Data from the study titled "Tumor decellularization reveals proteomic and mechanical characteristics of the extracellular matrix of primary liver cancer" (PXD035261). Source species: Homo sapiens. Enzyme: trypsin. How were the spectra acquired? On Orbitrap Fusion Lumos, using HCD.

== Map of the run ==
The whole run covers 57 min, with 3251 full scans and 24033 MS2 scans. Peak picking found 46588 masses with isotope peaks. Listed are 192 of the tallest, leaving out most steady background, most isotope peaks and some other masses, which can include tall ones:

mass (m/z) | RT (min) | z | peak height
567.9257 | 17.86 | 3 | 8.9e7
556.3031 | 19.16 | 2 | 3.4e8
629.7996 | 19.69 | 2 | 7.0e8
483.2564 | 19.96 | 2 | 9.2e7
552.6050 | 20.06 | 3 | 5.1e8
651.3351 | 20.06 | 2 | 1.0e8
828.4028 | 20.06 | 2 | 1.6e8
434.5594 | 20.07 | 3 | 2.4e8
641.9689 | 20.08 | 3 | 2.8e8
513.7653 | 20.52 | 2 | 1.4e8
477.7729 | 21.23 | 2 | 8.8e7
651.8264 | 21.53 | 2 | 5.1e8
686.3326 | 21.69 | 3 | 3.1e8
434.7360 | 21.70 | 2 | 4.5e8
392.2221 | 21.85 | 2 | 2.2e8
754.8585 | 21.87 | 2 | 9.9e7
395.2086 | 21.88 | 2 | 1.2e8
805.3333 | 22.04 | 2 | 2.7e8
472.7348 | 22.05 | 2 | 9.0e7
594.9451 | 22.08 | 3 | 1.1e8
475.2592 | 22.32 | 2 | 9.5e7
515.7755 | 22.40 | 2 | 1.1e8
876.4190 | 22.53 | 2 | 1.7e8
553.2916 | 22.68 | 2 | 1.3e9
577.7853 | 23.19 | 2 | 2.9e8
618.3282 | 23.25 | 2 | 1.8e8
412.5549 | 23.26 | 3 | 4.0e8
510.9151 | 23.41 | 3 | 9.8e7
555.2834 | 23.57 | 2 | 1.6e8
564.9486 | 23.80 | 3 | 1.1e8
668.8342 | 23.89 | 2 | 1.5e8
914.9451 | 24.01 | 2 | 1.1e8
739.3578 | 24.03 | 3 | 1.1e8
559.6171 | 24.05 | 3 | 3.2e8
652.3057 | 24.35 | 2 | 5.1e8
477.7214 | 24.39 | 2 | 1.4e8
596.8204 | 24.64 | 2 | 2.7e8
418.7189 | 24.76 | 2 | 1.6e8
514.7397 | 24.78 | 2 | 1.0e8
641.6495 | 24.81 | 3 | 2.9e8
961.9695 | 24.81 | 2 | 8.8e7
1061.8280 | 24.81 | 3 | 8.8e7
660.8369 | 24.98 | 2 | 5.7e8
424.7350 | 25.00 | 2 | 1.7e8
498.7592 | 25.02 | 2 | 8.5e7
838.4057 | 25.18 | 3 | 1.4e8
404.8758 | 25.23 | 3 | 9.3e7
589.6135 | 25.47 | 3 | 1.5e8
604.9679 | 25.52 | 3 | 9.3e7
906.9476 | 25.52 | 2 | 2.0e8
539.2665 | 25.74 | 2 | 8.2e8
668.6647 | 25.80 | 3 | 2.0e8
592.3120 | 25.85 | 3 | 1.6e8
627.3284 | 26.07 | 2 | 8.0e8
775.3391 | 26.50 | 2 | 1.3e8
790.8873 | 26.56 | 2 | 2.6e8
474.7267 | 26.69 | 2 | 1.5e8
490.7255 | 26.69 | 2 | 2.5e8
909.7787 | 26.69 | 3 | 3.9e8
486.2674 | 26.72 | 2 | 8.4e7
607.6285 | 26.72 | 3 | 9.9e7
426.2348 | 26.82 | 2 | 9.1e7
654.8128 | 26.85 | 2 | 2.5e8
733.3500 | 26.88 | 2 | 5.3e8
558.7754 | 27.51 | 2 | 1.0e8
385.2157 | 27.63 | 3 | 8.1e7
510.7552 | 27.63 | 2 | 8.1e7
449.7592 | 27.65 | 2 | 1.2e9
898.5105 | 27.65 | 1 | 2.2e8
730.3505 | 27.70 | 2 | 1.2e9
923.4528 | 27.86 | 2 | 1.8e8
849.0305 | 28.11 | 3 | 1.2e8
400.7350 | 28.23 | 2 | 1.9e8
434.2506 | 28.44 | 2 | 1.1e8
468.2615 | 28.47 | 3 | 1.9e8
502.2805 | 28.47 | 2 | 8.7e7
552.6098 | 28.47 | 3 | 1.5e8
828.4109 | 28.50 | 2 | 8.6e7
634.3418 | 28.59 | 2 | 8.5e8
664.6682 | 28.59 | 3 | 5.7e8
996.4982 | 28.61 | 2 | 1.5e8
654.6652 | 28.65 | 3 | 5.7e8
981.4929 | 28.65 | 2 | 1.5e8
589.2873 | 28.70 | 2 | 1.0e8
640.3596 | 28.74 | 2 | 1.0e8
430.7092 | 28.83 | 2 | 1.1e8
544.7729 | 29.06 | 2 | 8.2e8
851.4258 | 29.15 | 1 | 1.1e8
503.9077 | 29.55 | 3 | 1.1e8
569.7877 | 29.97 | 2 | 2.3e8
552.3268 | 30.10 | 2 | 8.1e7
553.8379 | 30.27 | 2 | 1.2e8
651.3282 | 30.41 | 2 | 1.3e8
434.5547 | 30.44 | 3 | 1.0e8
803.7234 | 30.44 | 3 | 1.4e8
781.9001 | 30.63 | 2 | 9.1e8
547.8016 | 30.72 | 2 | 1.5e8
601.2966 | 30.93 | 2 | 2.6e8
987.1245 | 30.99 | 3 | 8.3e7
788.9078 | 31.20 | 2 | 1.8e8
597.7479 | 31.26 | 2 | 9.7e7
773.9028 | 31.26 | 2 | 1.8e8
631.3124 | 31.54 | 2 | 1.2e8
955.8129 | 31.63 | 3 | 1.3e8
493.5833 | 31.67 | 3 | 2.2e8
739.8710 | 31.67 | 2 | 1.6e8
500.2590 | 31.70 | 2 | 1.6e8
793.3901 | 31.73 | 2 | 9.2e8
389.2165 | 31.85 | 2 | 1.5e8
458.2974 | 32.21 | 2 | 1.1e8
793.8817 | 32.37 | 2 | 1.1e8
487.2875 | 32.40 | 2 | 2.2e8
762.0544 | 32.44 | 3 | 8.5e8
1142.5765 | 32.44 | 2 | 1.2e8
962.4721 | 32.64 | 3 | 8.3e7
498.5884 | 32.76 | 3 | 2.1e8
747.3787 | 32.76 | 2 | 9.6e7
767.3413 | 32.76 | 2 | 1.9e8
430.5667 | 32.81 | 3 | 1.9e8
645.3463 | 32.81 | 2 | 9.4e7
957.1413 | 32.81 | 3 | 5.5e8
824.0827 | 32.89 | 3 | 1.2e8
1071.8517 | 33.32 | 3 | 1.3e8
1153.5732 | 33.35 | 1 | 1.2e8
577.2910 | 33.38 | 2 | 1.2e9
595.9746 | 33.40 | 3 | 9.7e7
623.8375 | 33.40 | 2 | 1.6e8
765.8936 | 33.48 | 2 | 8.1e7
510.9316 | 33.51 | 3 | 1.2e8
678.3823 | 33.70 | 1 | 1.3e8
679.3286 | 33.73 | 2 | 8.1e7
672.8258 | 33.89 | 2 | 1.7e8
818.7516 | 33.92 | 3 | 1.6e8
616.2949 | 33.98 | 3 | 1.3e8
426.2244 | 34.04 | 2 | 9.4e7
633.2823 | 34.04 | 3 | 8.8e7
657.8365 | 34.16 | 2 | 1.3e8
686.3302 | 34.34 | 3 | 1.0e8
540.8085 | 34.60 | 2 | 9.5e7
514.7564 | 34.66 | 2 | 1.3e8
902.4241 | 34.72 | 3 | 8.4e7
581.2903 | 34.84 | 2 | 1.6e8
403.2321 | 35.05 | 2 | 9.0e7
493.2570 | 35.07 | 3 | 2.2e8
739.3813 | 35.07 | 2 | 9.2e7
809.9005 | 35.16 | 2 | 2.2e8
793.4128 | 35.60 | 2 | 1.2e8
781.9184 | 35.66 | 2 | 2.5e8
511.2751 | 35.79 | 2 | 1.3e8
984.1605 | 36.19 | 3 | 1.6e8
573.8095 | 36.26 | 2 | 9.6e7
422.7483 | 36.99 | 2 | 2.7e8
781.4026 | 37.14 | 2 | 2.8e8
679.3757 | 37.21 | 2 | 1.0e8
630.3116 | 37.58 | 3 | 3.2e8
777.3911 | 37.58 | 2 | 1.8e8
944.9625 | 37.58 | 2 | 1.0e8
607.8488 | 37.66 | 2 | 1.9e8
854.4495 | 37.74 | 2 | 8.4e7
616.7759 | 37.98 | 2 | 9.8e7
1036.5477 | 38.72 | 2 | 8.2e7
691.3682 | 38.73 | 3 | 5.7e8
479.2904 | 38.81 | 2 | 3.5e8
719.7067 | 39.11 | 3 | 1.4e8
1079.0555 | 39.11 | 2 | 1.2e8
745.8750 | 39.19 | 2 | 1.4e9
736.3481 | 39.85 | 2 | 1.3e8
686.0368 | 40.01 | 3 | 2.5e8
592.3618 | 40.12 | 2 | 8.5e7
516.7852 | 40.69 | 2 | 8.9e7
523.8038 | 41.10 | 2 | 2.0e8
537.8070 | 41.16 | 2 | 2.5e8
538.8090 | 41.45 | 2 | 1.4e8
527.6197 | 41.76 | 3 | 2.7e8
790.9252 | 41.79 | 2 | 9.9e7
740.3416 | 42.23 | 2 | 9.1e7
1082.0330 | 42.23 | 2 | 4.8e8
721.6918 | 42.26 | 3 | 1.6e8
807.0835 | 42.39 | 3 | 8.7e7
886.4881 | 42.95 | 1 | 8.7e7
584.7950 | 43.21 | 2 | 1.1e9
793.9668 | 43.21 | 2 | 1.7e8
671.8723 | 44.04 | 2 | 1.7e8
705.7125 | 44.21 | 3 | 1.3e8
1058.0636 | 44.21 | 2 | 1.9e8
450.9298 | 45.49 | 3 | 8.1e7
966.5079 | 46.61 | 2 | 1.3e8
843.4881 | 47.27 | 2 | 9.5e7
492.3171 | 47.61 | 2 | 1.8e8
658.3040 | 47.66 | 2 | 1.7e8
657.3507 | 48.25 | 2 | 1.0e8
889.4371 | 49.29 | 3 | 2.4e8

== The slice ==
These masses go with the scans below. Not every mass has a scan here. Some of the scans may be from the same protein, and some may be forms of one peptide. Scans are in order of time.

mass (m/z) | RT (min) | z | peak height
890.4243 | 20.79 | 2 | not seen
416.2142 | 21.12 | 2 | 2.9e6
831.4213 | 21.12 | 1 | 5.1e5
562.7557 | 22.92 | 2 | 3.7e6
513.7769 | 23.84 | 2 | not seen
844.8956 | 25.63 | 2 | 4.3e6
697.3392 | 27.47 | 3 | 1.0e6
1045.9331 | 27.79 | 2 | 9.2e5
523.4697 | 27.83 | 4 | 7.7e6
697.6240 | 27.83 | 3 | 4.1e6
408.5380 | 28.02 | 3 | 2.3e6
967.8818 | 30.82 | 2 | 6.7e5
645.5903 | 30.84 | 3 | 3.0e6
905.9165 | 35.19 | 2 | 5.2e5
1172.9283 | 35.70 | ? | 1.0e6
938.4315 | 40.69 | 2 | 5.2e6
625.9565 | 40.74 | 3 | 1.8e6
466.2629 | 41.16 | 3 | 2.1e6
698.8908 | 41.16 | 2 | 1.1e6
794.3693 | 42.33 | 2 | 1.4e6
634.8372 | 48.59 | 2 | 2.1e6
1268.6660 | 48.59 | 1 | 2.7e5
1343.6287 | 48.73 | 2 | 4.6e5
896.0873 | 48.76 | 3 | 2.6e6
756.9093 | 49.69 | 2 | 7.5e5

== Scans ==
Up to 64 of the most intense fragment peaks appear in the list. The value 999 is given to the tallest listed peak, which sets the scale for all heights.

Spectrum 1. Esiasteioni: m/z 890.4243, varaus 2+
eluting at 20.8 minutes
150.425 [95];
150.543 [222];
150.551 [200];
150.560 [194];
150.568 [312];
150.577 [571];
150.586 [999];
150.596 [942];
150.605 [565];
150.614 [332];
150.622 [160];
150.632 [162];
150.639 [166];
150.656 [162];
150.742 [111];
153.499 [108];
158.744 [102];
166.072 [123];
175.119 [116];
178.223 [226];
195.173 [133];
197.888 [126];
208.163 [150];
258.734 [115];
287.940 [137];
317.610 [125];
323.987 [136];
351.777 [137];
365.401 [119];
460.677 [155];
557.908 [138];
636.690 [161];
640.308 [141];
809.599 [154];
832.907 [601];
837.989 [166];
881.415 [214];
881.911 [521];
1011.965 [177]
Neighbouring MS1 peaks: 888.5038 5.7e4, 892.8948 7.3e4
Annotated peaks: none made
ID: no reliable match

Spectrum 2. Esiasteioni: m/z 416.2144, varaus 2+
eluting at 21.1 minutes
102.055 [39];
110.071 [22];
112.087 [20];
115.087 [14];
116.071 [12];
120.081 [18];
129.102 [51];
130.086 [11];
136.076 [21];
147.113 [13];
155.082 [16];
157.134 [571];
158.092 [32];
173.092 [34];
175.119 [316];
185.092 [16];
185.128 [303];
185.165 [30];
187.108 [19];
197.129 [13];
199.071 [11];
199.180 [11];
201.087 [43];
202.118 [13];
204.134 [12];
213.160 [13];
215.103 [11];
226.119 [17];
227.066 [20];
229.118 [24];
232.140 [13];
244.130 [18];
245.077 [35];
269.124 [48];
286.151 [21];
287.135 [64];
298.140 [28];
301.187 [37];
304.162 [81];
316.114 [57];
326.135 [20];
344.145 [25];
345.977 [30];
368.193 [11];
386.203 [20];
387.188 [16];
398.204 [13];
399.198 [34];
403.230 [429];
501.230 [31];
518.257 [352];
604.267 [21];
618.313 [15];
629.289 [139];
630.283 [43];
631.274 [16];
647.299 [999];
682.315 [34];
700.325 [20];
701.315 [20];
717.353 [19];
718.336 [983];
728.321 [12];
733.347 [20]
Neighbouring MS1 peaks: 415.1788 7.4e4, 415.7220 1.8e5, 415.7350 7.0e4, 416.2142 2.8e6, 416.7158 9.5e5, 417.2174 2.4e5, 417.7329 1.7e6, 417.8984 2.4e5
Annotated peaks:
y1: 175.119
y3: 403.230
y4: 518.257
b2: 201.087
y1-NH3: 158.092
y3-NH3: 386.203
y4-NH3: 501.230
a2: 173.092
LDD internal: 344.145
Imm-E: 102.055
Imm-R-NH3: 112.087
ID: AELDDLR
ID confidence: 0.85
From: Microtubule cross-linking factor 3 (MTCL3, Q5TF21)

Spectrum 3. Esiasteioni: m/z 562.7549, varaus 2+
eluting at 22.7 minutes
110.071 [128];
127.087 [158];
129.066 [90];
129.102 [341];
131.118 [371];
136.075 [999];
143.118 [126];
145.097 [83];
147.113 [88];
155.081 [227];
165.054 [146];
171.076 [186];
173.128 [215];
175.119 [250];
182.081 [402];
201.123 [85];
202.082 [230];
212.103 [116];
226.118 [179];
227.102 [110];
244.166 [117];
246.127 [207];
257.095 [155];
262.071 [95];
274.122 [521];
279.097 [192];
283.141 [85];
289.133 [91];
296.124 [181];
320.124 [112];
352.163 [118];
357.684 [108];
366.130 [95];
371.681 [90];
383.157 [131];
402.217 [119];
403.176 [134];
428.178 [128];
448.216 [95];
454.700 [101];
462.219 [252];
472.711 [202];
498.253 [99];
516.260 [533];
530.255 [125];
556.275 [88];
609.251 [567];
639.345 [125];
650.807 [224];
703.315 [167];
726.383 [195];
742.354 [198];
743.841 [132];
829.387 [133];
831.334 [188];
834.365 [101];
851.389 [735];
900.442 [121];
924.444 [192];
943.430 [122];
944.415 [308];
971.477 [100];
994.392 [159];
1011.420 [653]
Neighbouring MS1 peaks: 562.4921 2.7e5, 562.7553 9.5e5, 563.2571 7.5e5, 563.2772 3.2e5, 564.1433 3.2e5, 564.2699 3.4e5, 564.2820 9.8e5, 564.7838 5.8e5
Annotated peaks:
y1: 182.081
y2: 296.124
y3: 383.157
y5: 609.251
y7: 851.389
y8: 1011.420
b2: 274.122
b3: 402.217
b4: 516.260
b6: 742.354
b6²⁺: 371.681
b7: 829.387
b8: 943.430
y2-NH3: 279.097
y3-NH3: 366.130
y7-NH3: 834.365
y8-NH3: 994.392
b4-H2O: 498.253
a2: 246.127
SN internal: 202.082
NP internal: 212.103
PE internal: 227.102
C(cam)K internal: 289.133
C(cam)KN internal: 403.176
NPES internal: 428.178
Imm-Y: 136.075
ID: IC(cam)KNPESNY
ID confidence: 0.99
From: Alcohol dehydrogenase 1A (ADH1A, P07327) (or a close relative)

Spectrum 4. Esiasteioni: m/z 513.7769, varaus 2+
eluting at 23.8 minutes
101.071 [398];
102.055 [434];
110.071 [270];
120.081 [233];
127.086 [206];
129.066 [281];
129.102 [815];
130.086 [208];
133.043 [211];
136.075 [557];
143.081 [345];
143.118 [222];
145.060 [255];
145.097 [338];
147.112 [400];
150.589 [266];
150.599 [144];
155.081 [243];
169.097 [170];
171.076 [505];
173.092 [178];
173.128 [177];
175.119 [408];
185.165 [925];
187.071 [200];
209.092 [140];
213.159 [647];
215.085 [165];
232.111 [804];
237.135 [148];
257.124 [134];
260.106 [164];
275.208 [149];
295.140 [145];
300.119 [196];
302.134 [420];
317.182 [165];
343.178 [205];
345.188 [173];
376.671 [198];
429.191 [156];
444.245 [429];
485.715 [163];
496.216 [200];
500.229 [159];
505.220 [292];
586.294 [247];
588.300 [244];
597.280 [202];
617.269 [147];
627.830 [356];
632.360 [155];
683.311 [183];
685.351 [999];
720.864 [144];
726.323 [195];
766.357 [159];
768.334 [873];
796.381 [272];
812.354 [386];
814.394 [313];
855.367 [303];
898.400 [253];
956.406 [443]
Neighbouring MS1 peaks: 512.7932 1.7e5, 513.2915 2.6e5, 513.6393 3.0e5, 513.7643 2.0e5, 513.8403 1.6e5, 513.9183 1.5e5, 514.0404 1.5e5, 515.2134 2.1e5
Annotated peaks:
y1: 147.112
y4: 444.245
y6: 588.300
y7: 685.351
y7²⁺: 343.178
y8: 814.394
b2: 213.159
y1-H2O: 129.102
y1-NH3: 130.086
y8-H2O: 796.381
a2: 185.165
Imm-E: 102.055
ID: LVEPGSPAEK
ID confidence: 0.90
From: Na(+)/H(+) exchange regulatory cofactor NHE-RF1 (NHERF1, O14745)

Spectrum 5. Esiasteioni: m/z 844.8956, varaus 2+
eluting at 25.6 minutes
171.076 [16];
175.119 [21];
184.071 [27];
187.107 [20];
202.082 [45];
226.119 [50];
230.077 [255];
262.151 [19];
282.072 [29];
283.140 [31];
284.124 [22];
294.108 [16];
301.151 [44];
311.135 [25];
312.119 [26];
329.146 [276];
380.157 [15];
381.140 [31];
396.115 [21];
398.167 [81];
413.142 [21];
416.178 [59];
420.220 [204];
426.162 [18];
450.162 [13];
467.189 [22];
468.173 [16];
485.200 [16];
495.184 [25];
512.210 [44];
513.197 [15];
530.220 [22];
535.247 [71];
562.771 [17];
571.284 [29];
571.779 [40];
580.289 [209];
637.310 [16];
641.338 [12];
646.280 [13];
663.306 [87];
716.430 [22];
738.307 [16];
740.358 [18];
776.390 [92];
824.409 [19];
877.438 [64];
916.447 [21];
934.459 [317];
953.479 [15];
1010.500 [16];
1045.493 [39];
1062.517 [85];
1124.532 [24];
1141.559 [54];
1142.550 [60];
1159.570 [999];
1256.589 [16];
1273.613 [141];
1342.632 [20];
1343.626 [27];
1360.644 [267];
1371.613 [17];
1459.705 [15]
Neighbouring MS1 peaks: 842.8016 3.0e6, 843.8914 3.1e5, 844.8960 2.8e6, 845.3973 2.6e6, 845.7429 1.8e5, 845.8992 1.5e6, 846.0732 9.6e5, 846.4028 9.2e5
Annotated peaks:
y1: 175.119
y2: 262.151
y4: 420.220
y5: 535.247
y6: 663.306
y7: 776.390
y8: 877.438
y9: 934.459
y10: 1062.517
y11: 1159.570
y11²⁺: 580.289
y12: 1273.613
y12²⁺: 637.310
y13: 1360.644
y14: 1459.705
b2: 230.077
b3: 329.146
b4: 416.178
b5: 530.220
y6-NH3: 646.280
y9-H2O: 916.447
y10-NH3: 1045.493
y11-H2O: 1141.559
y11-NH3: 1142.550
y11-H2O²⁺: 571.284
y11-NH3²⁺: 571.779
y12-NH3: 1256.589
y13-H2O: 1342.632
y13-NH3: 1343.626
b3-H2O: 311.135
b3-NH3: 312.119
b4-H2O: 398.167
b5-H2O: 512.210
b5-NH3: 513.197
b7-NH3: 738.307
a2: 202.082
a3: 301.151
VS internal: 187.107
PQ internal: 226.119
PQG internal: 283.140
ID: NDVSNPQGTLQDGTSR
ID confidence: 0.99
From: Alcohol dehydrogenase 1A (ADH1A, P07327)

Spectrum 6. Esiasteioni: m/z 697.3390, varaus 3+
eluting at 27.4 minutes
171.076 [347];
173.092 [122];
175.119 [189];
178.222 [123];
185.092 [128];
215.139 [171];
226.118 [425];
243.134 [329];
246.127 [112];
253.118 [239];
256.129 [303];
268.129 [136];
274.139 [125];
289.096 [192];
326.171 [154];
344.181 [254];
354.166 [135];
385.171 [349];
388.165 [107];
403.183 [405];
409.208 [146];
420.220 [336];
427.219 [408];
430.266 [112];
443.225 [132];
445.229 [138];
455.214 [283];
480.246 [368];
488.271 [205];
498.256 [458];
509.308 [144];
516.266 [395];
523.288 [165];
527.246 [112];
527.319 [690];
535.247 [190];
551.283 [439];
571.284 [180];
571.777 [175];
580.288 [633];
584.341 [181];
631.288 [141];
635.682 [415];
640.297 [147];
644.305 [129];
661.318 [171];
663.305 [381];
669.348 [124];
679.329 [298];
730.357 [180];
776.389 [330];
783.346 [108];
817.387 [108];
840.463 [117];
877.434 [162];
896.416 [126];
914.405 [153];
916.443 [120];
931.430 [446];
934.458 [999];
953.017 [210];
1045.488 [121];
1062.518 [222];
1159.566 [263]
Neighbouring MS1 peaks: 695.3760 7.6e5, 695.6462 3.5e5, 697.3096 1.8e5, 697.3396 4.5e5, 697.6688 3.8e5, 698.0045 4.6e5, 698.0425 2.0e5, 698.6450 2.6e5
Compared with scan 5, this peptide measures about 401.22 Da heavier. The peaks in common include scan 5's y5, y6, y7, y8, y9, y10, y11 and y11²⁺. Moved by the same mass: scan 5's b2 to 631.288 (b5 here), b3 to 730.357 (b6 here), b4 to 817.387 (b7 here), b5 to 931.430 (b8 here).
Annotated peaks:
y1: 175.119
y4: 420.220
y5: 535.247
y5²⁺: 268.129
y6: 663.305
y7: 776.389
y8: 877.434
y9: 934.458
y10: 1062.518
y11: 1159.566
y11²⁺: 580.288
b5: 631.288
b6: 730.357
b7: 817.387
b8: 931.430
y9-H2O: 916.443
y10-NH3: 1045.488
y11-H2O²⁺: 571.284
y11-NH3²⁺: 571.777
b8-NH3: 914.405
a2: 246.127
TL internal: 215.139
PQ internal: 226.118
ID: C(cam)LKNDVSNPQGTLQDGTSR
ID confidence: 0.99
From: Alcohol dehydrogenase 1A (ADH1A, P07327)

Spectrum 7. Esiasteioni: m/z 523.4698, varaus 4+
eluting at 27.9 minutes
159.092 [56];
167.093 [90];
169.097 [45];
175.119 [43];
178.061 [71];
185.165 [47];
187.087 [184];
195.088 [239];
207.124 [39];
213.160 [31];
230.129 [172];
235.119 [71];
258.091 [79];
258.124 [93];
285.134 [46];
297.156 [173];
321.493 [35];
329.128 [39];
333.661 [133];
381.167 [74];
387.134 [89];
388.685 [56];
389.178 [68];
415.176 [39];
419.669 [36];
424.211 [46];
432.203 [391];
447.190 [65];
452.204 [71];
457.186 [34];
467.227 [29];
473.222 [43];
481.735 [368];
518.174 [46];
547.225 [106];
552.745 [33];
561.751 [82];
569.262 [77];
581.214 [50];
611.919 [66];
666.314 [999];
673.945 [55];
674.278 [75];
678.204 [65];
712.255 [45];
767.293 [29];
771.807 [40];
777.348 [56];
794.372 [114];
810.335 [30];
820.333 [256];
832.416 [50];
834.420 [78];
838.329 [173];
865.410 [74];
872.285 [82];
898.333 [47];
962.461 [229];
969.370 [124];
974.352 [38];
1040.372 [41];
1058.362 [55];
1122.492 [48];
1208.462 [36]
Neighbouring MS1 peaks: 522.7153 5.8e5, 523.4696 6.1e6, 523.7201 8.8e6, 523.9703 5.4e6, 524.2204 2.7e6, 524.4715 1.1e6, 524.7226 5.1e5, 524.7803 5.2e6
Annotated peaks:
y1: 175.119
y3: 432.203
y4: 569.262
y4²⁺: 285.134
y5: 666.314
y5²⁺: 333.661
y6: 794.372
y7: 865.410
y8: 962.461
y8²⁺: 481.735
y8³⁺: 321.493
y9: 1122.492
y9²⁺: 561.751
y12²⁺: 771.807
y13²⁺: 820.333
y13³⁺: 547.225
y15³⁺: 611.919
y16³⁺: 673.945
b2: 258.124
b4: 452.204
b7: 838.329
b7²⁺: 419.669
b8: 969.370
y3-NH3: 415.176
y6-NH3: 777.348
y6-NH3²⁺: 389.178
y8-NH3²⁺: 473.222
a2: 230.129
a4: 424.211
a7: 810.335
GH-CO internal: 167.093
PA internal: 169.097
GH internal: 195.088
HP-CO internal: 207.124
HP internal: 235.119
PC(cam) internal: 258.091
PAQ internal: 297.156
C(cam)PA internal: 329.128
WGH internal: 381.167
PC(cam)E internal: 387.134
C(cam)PAQ internal: 457.186
PC(cam)EM internal: 518.174
PC(cam)EMC(cam) internal: 678.204
Imm-W: 159.092
y16³⁺ M+1: 674.278
ID: AWGHPC(cam)EMC(cam)PAQPHPC(cam)R
ID confidence: 0.99
From: Fibrillin-1 (FBN1, P35555)

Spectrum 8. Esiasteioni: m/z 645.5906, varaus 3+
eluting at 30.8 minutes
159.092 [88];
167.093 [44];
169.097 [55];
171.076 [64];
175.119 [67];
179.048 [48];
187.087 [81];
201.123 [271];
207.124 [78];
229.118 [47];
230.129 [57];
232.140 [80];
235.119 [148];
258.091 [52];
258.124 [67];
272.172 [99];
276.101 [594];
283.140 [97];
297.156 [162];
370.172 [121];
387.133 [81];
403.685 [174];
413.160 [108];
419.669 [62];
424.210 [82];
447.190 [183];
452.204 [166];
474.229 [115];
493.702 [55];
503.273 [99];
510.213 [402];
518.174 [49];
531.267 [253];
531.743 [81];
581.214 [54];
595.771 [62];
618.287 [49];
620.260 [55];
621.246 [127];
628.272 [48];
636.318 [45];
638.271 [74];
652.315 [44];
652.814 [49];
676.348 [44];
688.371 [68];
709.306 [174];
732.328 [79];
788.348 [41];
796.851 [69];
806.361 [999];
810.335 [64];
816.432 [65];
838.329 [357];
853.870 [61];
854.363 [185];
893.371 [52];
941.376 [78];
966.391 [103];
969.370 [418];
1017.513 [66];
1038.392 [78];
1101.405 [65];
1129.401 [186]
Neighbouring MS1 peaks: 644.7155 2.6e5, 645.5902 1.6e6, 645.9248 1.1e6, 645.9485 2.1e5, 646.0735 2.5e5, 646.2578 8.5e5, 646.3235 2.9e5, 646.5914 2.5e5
Compared with scan 7, this peptide measures about 156.10 Da lighter. Recurring here: scan 7's b2, b4, b7, b7²⁺ and b8. Moved by the same mass: that scan's y3 to 276.101 (y2 here), y4 to 413.160 (y3 here), y5 to 510.213 (y4 here), y6 to 638.271 (y5 here), y7 to 709.306 (y6 here).
Annotated peaks:
y1: 179.048
y2: 276.101
y3: 413.160
y4: 510.213
y5: 638.271
y6: 709.306
y7: 806.361
y7²⁺: 403.685
y8: 966.391
b2: 258.124
b4: 452.204
b7: 838.329
b7²⁺: 419.669
b8: 969.370
b9: 1129.401
y2-H2O: 258.091
y5-NH3: 621.246
a2: 230.129
a4: 424.210
a7: 810.335
a8: 941.376
a9: 1101.405
PA internal: 169.097
HP-CO internal: 207.124
HP internal: 235.119
PAQ internal: 297.156
PC(cam)E internal: 387.133
PC(cam)EM internal: 518.174
PAQPH internal: 531.267
Imm-W: 159.092
ID: AWGHPC(cam)EMC(cam)PAQPHPC(cam)
ID confidence: 0.99
From: Fibrillin-1 (FBN1, P35555)

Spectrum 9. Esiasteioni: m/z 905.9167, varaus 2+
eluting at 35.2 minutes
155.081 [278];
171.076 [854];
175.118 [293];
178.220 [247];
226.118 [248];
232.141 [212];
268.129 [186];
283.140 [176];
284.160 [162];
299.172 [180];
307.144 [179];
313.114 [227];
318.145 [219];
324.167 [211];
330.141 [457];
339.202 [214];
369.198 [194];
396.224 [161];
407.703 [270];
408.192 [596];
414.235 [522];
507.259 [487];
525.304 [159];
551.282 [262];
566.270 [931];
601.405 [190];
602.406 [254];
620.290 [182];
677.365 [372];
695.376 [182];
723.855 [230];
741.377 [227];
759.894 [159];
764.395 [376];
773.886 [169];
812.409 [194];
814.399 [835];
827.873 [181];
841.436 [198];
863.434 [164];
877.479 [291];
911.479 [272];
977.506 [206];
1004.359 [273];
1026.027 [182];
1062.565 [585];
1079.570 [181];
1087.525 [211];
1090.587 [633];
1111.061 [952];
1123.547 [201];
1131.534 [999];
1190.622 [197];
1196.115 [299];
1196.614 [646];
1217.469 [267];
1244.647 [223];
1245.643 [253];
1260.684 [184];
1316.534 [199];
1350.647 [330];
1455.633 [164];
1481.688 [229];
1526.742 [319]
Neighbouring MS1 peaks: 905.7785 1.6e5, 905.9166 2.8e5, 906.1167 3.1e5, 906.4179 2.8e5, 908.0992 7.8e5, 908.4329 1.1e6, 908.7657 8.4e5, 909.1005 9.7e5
Annotated peaks:
y3: 408.192
y4: 507.259
y6: 677.365
y7: 764.395
y8: 877.479
y10: 1062.565
y11: 1190.622
y12: 1350.647
y13: 1481.688
b3: 330.141
b3-NH3: 313.114
GQL internal: 299.172
ID: SNQMC(cam)QGQLSGIVC(cam)TK
ID confidence: 0.98
From: Fibrillin-1 (FBN1, P35555)

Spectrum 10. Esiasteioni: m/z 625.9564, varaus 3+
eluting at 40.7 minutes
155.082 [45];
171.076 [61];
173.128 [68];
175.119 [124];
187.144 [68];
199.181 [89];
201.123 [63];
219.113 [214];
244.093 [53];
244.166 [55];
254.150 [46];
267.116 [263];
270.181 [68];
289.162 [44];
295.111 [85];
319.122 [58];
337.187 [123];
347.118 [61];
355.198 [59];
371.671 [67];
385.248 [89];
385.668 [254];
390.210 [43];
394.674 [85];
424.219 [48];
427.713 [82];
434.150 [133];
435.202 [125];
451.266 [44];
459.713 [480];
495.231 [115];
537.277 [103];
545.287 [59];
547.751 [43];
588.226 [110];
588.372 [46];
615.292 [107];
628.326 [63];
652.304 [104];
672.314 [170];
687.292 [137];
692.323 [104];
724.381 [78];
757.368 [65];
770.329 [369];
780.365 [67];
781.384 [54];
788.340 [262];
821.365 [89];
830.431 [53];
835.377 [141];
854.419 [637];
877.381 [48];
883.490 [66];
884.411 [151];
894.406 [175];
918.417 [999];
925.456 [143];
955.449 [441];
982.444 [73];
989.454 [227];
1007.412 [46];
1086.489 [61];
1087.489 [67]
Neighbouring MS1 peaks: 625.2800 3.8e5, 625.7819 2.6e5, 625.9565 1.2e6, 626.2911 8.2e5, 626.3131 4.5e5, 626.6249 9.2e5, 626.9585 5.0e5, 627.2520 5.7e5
Annotated peaks:
y1: 175.119
y4: 545.287
y5: 692.323
y6: 821.365
y7: 918.417
y7²⁺: 459.713
y8: 989.454
y8²⁺: 495.231
b2: 347.118
b3: 434.150
b5: 588.226
b6: 687.292
b7: 788.340
y5-CH4SO: 628.326
y6-CH4SO: 757.368
y7-CH4SO: 854.419
y7-CH4SO²⁺: 427.713
y8-CH4SO: 925.456
b7-H2O: 770.329
a2: 319.122
PGV internal: 254.150
PGVT internal: 355.198
ID: C(cam)WSPGVTVAPEM(ox)C(cam)PIR
ID confidence: 0.99
From: Fibrillin-1 (FBN1, P35555)

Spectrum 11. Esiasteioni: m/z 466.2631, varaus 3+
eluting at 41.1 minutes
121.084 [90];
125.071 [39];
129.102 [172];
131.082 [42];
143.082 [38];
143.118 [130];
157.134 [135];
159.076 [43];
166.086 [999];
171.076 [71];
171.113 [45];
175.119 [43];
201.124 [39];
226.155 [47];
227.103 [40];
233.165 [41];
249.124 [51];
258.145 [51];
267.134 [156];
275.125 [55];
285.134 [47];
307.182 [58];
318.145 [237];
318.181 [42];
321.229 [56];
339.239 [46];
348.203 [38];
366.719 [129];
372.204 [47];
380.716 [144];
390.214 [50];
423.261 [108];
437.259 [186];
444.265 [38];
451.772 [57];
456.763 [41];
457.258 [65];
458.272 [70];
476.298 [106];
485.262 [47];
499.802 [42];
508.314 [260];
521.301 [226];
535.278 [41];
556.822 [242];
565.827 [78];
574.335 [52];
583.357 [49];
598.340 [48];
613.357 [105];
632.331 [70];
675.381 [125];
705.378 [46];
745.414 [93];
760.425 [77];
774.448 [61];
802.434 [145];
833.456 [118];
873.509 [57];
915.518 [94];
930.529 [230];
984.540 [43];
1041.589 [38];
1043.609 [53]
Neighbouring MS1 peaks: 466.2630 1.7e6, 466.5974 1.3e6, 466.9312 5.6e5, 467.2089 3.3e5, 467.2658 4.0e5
Annotated peaks:
y1: 166.086
y2: 267.134
b2: 226.155
b3: 339.239
b4: 476.298
b5: 613.357
b5²⁺: 307.182
b6: 760.425
b6²⁺: 380.716
b7: 873.509
b7²⁺: 437.259
b8: 930.529
b9: 1043.609
b10²⁺: 565.827
y2-H2O: 249.124
b3-H2O: 321.229
b6-NH3²⁺: 372.204
b8-H2O²⁺: 456.763
b8-NH3²⁺: 457.258
b10-H2O²⁺: 556.822
LG-CO internal: 143.118
LG internal: 171.113
IS internal: 201.124
GIS internal: 258.145
HH internal: 275.125
HF internal: 285.134
FLG internal: 318.181
PIH internal: 348.203
PIHH internal: 485.262
IHHF internal: 535.278
PIHHF internal: 632.331
PIHHFL internal: 745.414
ID: KPIHHFLGISTF
ID confidence: 0.99
From: Alcohol dehydrogenase 1A (ADH1A, P07327)

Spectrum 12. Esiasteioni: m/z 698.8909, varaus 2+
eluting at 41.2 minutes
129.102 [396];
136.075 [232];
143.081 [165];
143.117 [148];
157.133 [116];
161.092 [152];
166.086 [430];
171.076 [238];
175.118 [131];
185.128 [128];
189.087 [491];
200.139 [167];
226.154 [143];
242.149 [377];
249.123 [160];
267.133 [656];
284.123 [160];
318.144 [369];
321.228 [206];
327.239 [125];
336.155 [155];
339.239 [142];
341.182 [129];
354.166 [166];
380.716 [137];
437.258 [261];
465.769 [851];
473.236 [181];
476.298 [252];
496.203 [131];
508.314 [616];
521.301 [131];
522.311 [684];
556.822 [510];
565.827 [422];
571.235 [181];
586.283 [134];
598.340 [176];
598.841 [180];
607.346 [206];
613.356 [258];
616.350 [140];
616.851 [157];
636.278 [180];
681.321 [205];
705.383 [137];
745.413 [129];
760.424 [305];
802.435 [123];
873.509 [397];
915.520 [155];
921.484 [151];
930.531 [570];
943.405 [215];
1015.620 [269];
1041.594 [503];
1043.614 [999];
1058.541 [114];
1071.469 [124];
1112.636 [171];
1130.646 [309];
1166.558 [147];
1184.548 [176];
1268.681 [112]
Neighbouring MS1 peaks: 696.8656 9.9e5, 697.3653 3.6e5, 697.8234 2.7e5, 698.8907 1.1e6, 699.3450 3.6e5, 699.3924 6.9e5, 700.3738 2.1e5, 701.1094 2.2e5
Same neutral mass as scan 11, in a different charge state and at about the same time. Shared peaks include that scan's b6²⁺, b7, b7²⁺, b8, b9, b10²⁺, y1 and y2.
Annotated peaks:
y1: 166.086
y2: 267.133
y3: 354.166
y8: 921.484
y9: 1058.541
y11: 1268.681
b2: 226.154
b3: 339.239
b4: 476.298
b5: 613.356
b6: 760.424
b6²⁺: 380.716
b7: 873.509
b7²⁺: 437.258
b8: 930.531
b8²⁺: 465.769
b9: 1043.614
b9²⁺: 522.311
b10: 1130.646
b10²⁺: 565.827
b11²⁺: 616.350
y2-H2O: 249.123
y3-H2O: 336.155
b3-H2O: 321.228
b10-H2O: 1112.636
b10-H2O²⁺: 556.822
b11-H2O²⁺: 607.346
a9: 1015.620
ST-CO internal: 161.092
ST-H2O internal: 171.076
ST internal: 189.087
PIHHFL internal: 745.413
b11²⁺ M+1: 616.851
ID: KPIHHFLGISTF
ID confidence: 0.99
From: Alcohol dehydrogenase 1A (ADH1A, P07327)

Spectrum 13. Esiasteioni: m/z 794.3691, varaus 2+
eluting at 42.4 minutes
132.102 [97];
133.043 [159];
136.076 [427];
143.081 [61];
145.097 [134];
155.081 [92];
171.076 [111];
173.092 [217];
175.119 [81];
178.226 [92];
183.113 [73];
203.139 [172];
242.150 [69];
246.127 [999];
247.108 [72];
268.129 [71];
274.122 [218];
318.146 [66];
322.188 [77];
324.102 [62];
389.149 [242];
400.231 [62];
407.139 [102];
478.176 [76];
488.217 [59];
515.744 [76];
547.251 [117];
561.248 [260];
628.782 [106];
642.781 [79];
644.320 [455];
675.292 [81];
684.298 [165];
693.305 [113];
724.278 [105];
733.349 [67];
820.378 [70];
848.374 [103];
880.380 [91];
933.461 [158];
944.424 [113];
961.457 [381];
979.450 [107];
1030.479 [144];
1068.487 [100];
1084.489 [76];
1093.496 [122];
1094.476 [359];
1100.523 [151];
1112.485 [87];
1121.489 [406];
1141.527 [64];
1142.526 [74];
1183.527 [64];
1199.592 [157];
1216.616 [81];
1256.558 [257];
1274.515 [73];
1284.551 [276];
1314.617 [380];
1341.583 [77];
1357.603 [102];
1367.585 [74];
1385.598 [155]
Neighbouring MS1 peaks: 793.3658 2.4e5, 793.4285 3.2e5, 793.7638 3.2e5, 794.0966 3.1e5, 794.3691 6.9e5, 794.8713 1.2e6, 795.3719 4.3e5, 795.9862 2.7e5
Annotated peaks:
y1: 132.102
y2: 203.139
y8: 944.424
y9: 1100.523
y10: 1199.592
y11: 1314.617
b2: 274.122
b3: 389.149
b4: 488.217
b5: 644.320
b8: 961.457
b9: 1121.489
b9²⁺: 561.248
b10: 1284.551
b10²⁺: 642.781
b11: 1385.598
b11²⁺: 693.305
b11-H2O: 1367.585
b11-H2O²⁺: 684.298
a1: 133.043
a2: 246.127
a8: 933.461
a9: 1093.496
a10: 1256.558
a11: 1357.603
TA-CO internal: 145.097
PG internal: 155.081
TA internal: 173.092
PGY internal: 318.146
YC(cam) internal: 324.102
PGYC(cam) internal: 478.176
Imm-Y: 136.076
ID: C(cam)IDVRPGYC(cam)YTAL
ID confidence: 0.99
From: Fibrillin-1 (FBN1, P35555)

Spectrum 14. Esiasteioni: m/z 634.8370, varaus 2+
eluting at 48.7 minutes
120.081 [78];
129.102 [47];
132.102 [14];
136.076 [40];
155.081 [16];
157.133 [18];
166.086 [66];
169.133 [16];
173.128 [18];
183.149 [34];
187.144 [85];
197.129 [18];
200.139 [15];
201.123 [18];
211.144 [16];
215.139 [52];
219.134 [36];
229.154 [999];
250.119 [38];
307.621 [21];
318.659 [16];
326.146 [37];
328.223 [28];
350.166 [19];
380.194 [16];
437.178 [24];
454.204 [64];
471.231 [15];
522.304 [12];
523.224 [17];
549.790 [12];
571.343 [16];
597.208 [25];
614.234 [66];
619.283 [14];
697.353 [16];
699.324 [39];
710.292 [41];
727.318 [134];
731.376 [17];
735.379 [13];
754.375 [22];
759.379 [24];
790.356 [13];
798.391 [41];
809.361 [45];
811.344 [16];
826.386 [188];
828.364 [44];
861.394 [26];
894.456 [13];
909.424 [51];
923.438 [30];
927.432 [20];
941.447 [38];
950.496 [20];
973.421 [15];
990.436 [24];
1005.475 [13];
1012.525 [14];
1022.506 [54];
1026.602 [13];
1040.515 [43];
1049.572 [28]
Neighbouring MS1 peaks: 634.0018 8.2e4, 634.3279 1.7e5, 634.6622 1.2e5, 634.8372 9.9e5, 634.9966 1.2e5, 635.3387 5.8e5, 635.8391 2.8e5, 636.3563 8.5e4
Annotated peaks:
y1: 132.102
y2: 229.154
y3: 328.223
b2: 215.139
b8: 828.364
b9: 941.447
b10: 1040.515
y2-H2O: 211.144
b2-H2O: 197.129
b8-NH3: 811.344
b9-H2O: 923.438
b10-H2O: 1022.506
a2: 187.144
a10: 1012.525
PG internal: 155.081
PGGN internal: 326.146
PGGNQ internal: 454.204
PGGNQC(cam) internal: 614.234
ID: TLPGGNQC(cam)IVPI
ID confidence: 0.85
From: Fibrillin-1 (FBN1, P35555) (or a close relative)

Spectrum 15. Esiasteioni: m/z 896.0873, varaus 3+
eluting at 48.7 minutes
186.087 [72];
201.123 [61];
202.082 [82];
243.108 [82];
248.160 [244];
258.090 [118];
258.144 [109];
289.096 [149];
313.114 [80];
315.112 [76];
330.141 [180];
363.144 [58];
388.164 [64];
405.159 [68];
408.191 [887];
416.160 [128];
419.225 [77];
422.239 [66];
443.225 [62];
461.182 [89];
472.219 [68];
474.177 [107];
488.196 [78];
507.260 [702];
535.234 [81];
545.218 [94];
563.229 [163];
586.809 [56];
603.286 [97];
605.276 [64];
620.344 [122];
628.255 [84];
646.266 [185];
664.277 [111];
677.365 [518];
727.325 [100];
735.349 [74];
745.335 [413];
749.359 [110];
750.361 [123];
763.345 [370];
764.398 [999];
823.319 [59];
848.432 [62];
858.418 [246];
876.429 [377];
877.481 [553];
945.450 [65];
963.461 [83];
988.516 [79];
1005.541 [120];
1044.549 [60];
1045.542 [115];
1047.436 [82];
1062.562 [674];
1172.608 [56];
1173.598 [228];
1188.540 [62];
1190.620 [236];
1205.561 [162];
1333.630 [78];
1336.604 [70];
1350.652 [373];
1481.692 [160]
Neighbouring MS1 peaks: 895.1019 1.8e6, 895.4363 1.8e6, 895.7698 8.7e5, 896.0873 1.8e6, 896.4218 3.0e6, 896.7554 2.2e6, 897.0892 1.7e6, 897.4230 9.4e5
Against scan 9, this peptide measures about 875.42 Da heavier. The peaks in common include scan 9's y4, y6, y7, y8, y10, y11, y12 and y13. Shifted by that mass: scan 9's b3 to 1205.561 (b11 here).
Annotated peaks:
y2: 248.160
y3: 408.191
y4: 507.260
y5: 620.344
y6: 677.365
y7: 764.398
y8: 877.481
y9: 1005.541
y10: 1062.562
y11: 1190.620
y12: 1350.652
y13: 1481.692
b4: 416.160
b5: 563.229
b6: 664.277
b7: 763.345
b8: 876.429
b9: 963.461
b11: 1205.561
b12: 1336.604
y9-NH3: 988.516
y10-H2O: 1044.549
y10-NH3: 1045.542
y11-H2O: 1172.608
y11-NH3: 1173.598
y11-H2O²⁺: 586.809
y12-NH3: 1333.630
b5-H2O: 545.218
b6-H2O: 646.266
b7-H2O: 745.335
b8-H2O: 858.418
b9-H2O: 945.450
b11-NH3: 1188.540
a4: 388.164
a5: 535.234
a7: 735.349
a8: 848.432
QG internal: 186.087
TV internal: 201.123
SN internal: 202.082
NQ internal: 243.108
PC(cam) internal: 258.090
LSG internal: 258.144
C(cam)Q internal: 289.096
GPC(cam) internal: 315.112
SNQ internal: 330.141
PC(cam)F internal: 405.159
ISNQ internal: 443.225
SNQM internal: 461.182
C(cam)QGQ internal: 474.177
PC(cam)FTV internal: 605.276
ID: TGPC(cam)FTVISNQMC(cam)QGQLSGIVC(cam)TK
ID confidence: 0.99
From: Fibrillin-1 (FBN1, P35555)

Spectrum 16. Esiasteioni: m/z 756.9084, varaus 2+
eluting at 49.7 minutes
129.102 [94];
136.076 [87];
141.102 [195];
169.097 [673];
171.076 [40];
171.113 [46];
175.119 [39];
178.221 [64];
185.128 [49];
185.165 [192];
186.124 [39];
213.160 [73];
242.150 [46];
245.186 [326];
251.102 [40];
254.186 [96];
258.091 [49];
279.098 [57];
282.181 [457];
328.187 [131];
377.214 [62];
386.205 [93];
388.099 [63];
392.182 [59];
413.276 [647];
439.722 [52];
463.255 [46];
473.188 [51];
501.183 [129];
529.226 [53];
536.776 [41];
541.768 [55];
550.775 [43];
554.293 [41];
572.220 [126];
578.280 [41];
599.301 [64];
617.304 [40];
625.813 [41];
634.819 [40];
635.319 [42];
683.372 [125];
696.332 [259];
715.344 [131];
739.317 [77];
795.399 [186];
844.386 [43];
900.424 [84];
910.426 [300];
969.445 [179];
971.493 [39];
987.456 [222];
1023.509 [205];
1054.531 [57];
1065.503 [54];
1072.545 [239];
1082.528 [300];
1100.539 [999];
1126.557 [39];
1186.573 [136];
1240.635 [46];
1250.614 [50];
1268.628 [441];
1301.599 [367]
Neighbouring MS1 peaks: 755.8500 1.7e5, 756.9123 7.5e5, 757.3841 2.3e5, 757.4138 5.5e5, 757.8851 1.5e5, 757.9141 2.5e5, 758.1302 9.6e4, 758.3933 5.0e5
Annotated peaks:
y2: 245.186
y4: 413.276
b3: 386.205
b6: 683.372
b8: 900.424
b9: 987.456
b10: 1100.539
b10²⁺: 550.775
b11²⁺: 599.301
b12: 1268.628
b12²⁺: 634.819
b9-H2O: 969.445
b10-H2O: 1082.528
b10-H2O²⁺: 541.768
b12-H2O: 1250.614
b12-H2O²⁺: 625.813
a10: 1072.545
a12: 1240.635
PA-CO internal: 141.102
PA internal: 169.097
LG internal: 171.113
AI internal: 185.128
IPA internal: 282.181
b12²⁺ M+1: 635.319
ID: KQEPSLGC(cam)SIPAIL
ID confidence: 0.99
From: C-C motif chemokine 21 (CCL21, O00585)

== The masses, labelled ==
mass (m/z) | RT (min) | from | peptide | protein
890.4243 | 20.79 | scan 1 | no label | -
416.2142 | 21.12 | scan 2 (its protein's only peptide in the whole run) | AELDDLR | MTCL3 (rests on one peptide)
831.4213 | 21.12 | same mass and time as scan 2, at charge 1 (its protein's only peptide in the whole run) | AELDDLR | MTCL3 (rests on one peptide)
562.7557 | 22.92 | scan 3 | IC(cam)KNPESNY | ADH1A (or a close relative)
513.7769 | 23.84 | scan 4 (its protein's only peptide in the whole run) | LVEPGSPAEK | NHERF1 (rests on one peptide)
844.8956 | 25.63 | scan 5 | NDVSNPQGTLQDGTSR | ADH1A
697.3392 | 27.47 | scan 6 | C(cam)LKNDVSNPQGTLQDGTSR | ADH1A
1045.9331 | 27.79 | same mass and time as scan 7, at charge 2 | AWGHPC(cam)EMC(cam)PAQPHPC(cam)R | FBN1
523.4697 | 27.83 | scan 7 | AWGHPC(cam)EMC(cam)PAQPHPC(cam)R | FBN1
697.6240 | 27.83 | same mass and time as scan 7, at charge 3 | AWGHPC(cam)EMC(cam)PAQPHPC(cam)R | FBN1
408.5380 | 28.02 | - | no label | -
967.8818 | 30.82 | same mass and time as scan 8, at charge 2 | AWGHPC(cam)EMC(cam)PAQPHPC(cam) | FBN1
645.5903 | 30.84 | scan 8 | AWGHPC(cam)EMC(cam)PAQPHPC(cam) | FBN1
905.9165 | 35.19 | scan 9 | SNQMC(cam)QGQLSGIVC(cam)TK | FBN1
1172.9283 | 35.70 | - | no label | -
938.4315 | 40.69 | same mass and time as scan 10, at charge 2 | C(cam)WSPGVTVAPEM(ox)C(cam)PIR | FBN1
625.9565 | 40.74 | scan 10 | C(cam)WSPGVTVAPEM(ox)C(cam)PIR | FBN1
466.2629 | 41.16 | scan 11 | KPIHHFLGISTF | ADH1A
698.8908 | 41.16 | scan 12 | KPIHHFLGISTF | ADH1A
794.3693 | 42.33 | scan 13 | C(cam)IDVRPGYC(cam)YTAL | FBN1
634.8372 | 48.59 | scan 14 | TLPGGNQC(cam)IVPI | FBN1 (or a close relative)
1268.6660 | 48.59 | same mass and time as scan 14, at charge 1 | TLPGGNQC(cam)IVPI | FBN1 (or a close relative)
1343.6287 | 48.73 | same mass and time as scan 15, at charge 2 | TGPC(cam)FTVISNQMC(cam)QGQLSGIVC(cam)TK | FBN1
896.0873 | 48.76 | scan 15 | TGPC(cam)FTVISNQMC(cam)QGQLSGIVC(cam)TK | FBN1
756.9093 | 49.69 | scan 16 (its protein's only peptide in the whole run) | KQEPSLGC(cam)SIPAIL | CCL21 (rests on one peptide)

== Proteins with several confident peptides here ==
- Scans 3, 5, 6, 11 and 12: 4 peptides of Alcohol dehydrogenase 1A (ADH1A, P07327). These scans cover residues 103-130 and 136-147 of its 375 residues. 1 of the peptides could also come from a close relative.
- Scans 7, 8, 9, 10, 13, 14 and 15: 7 peptides of Fibrillin-1 (FBN1, P35555). These scans cover residues 73-84, 183-206, 216-232, 328-340 and 365-380 of its 2871 residues. 1 of the peptides could also come from a close relative.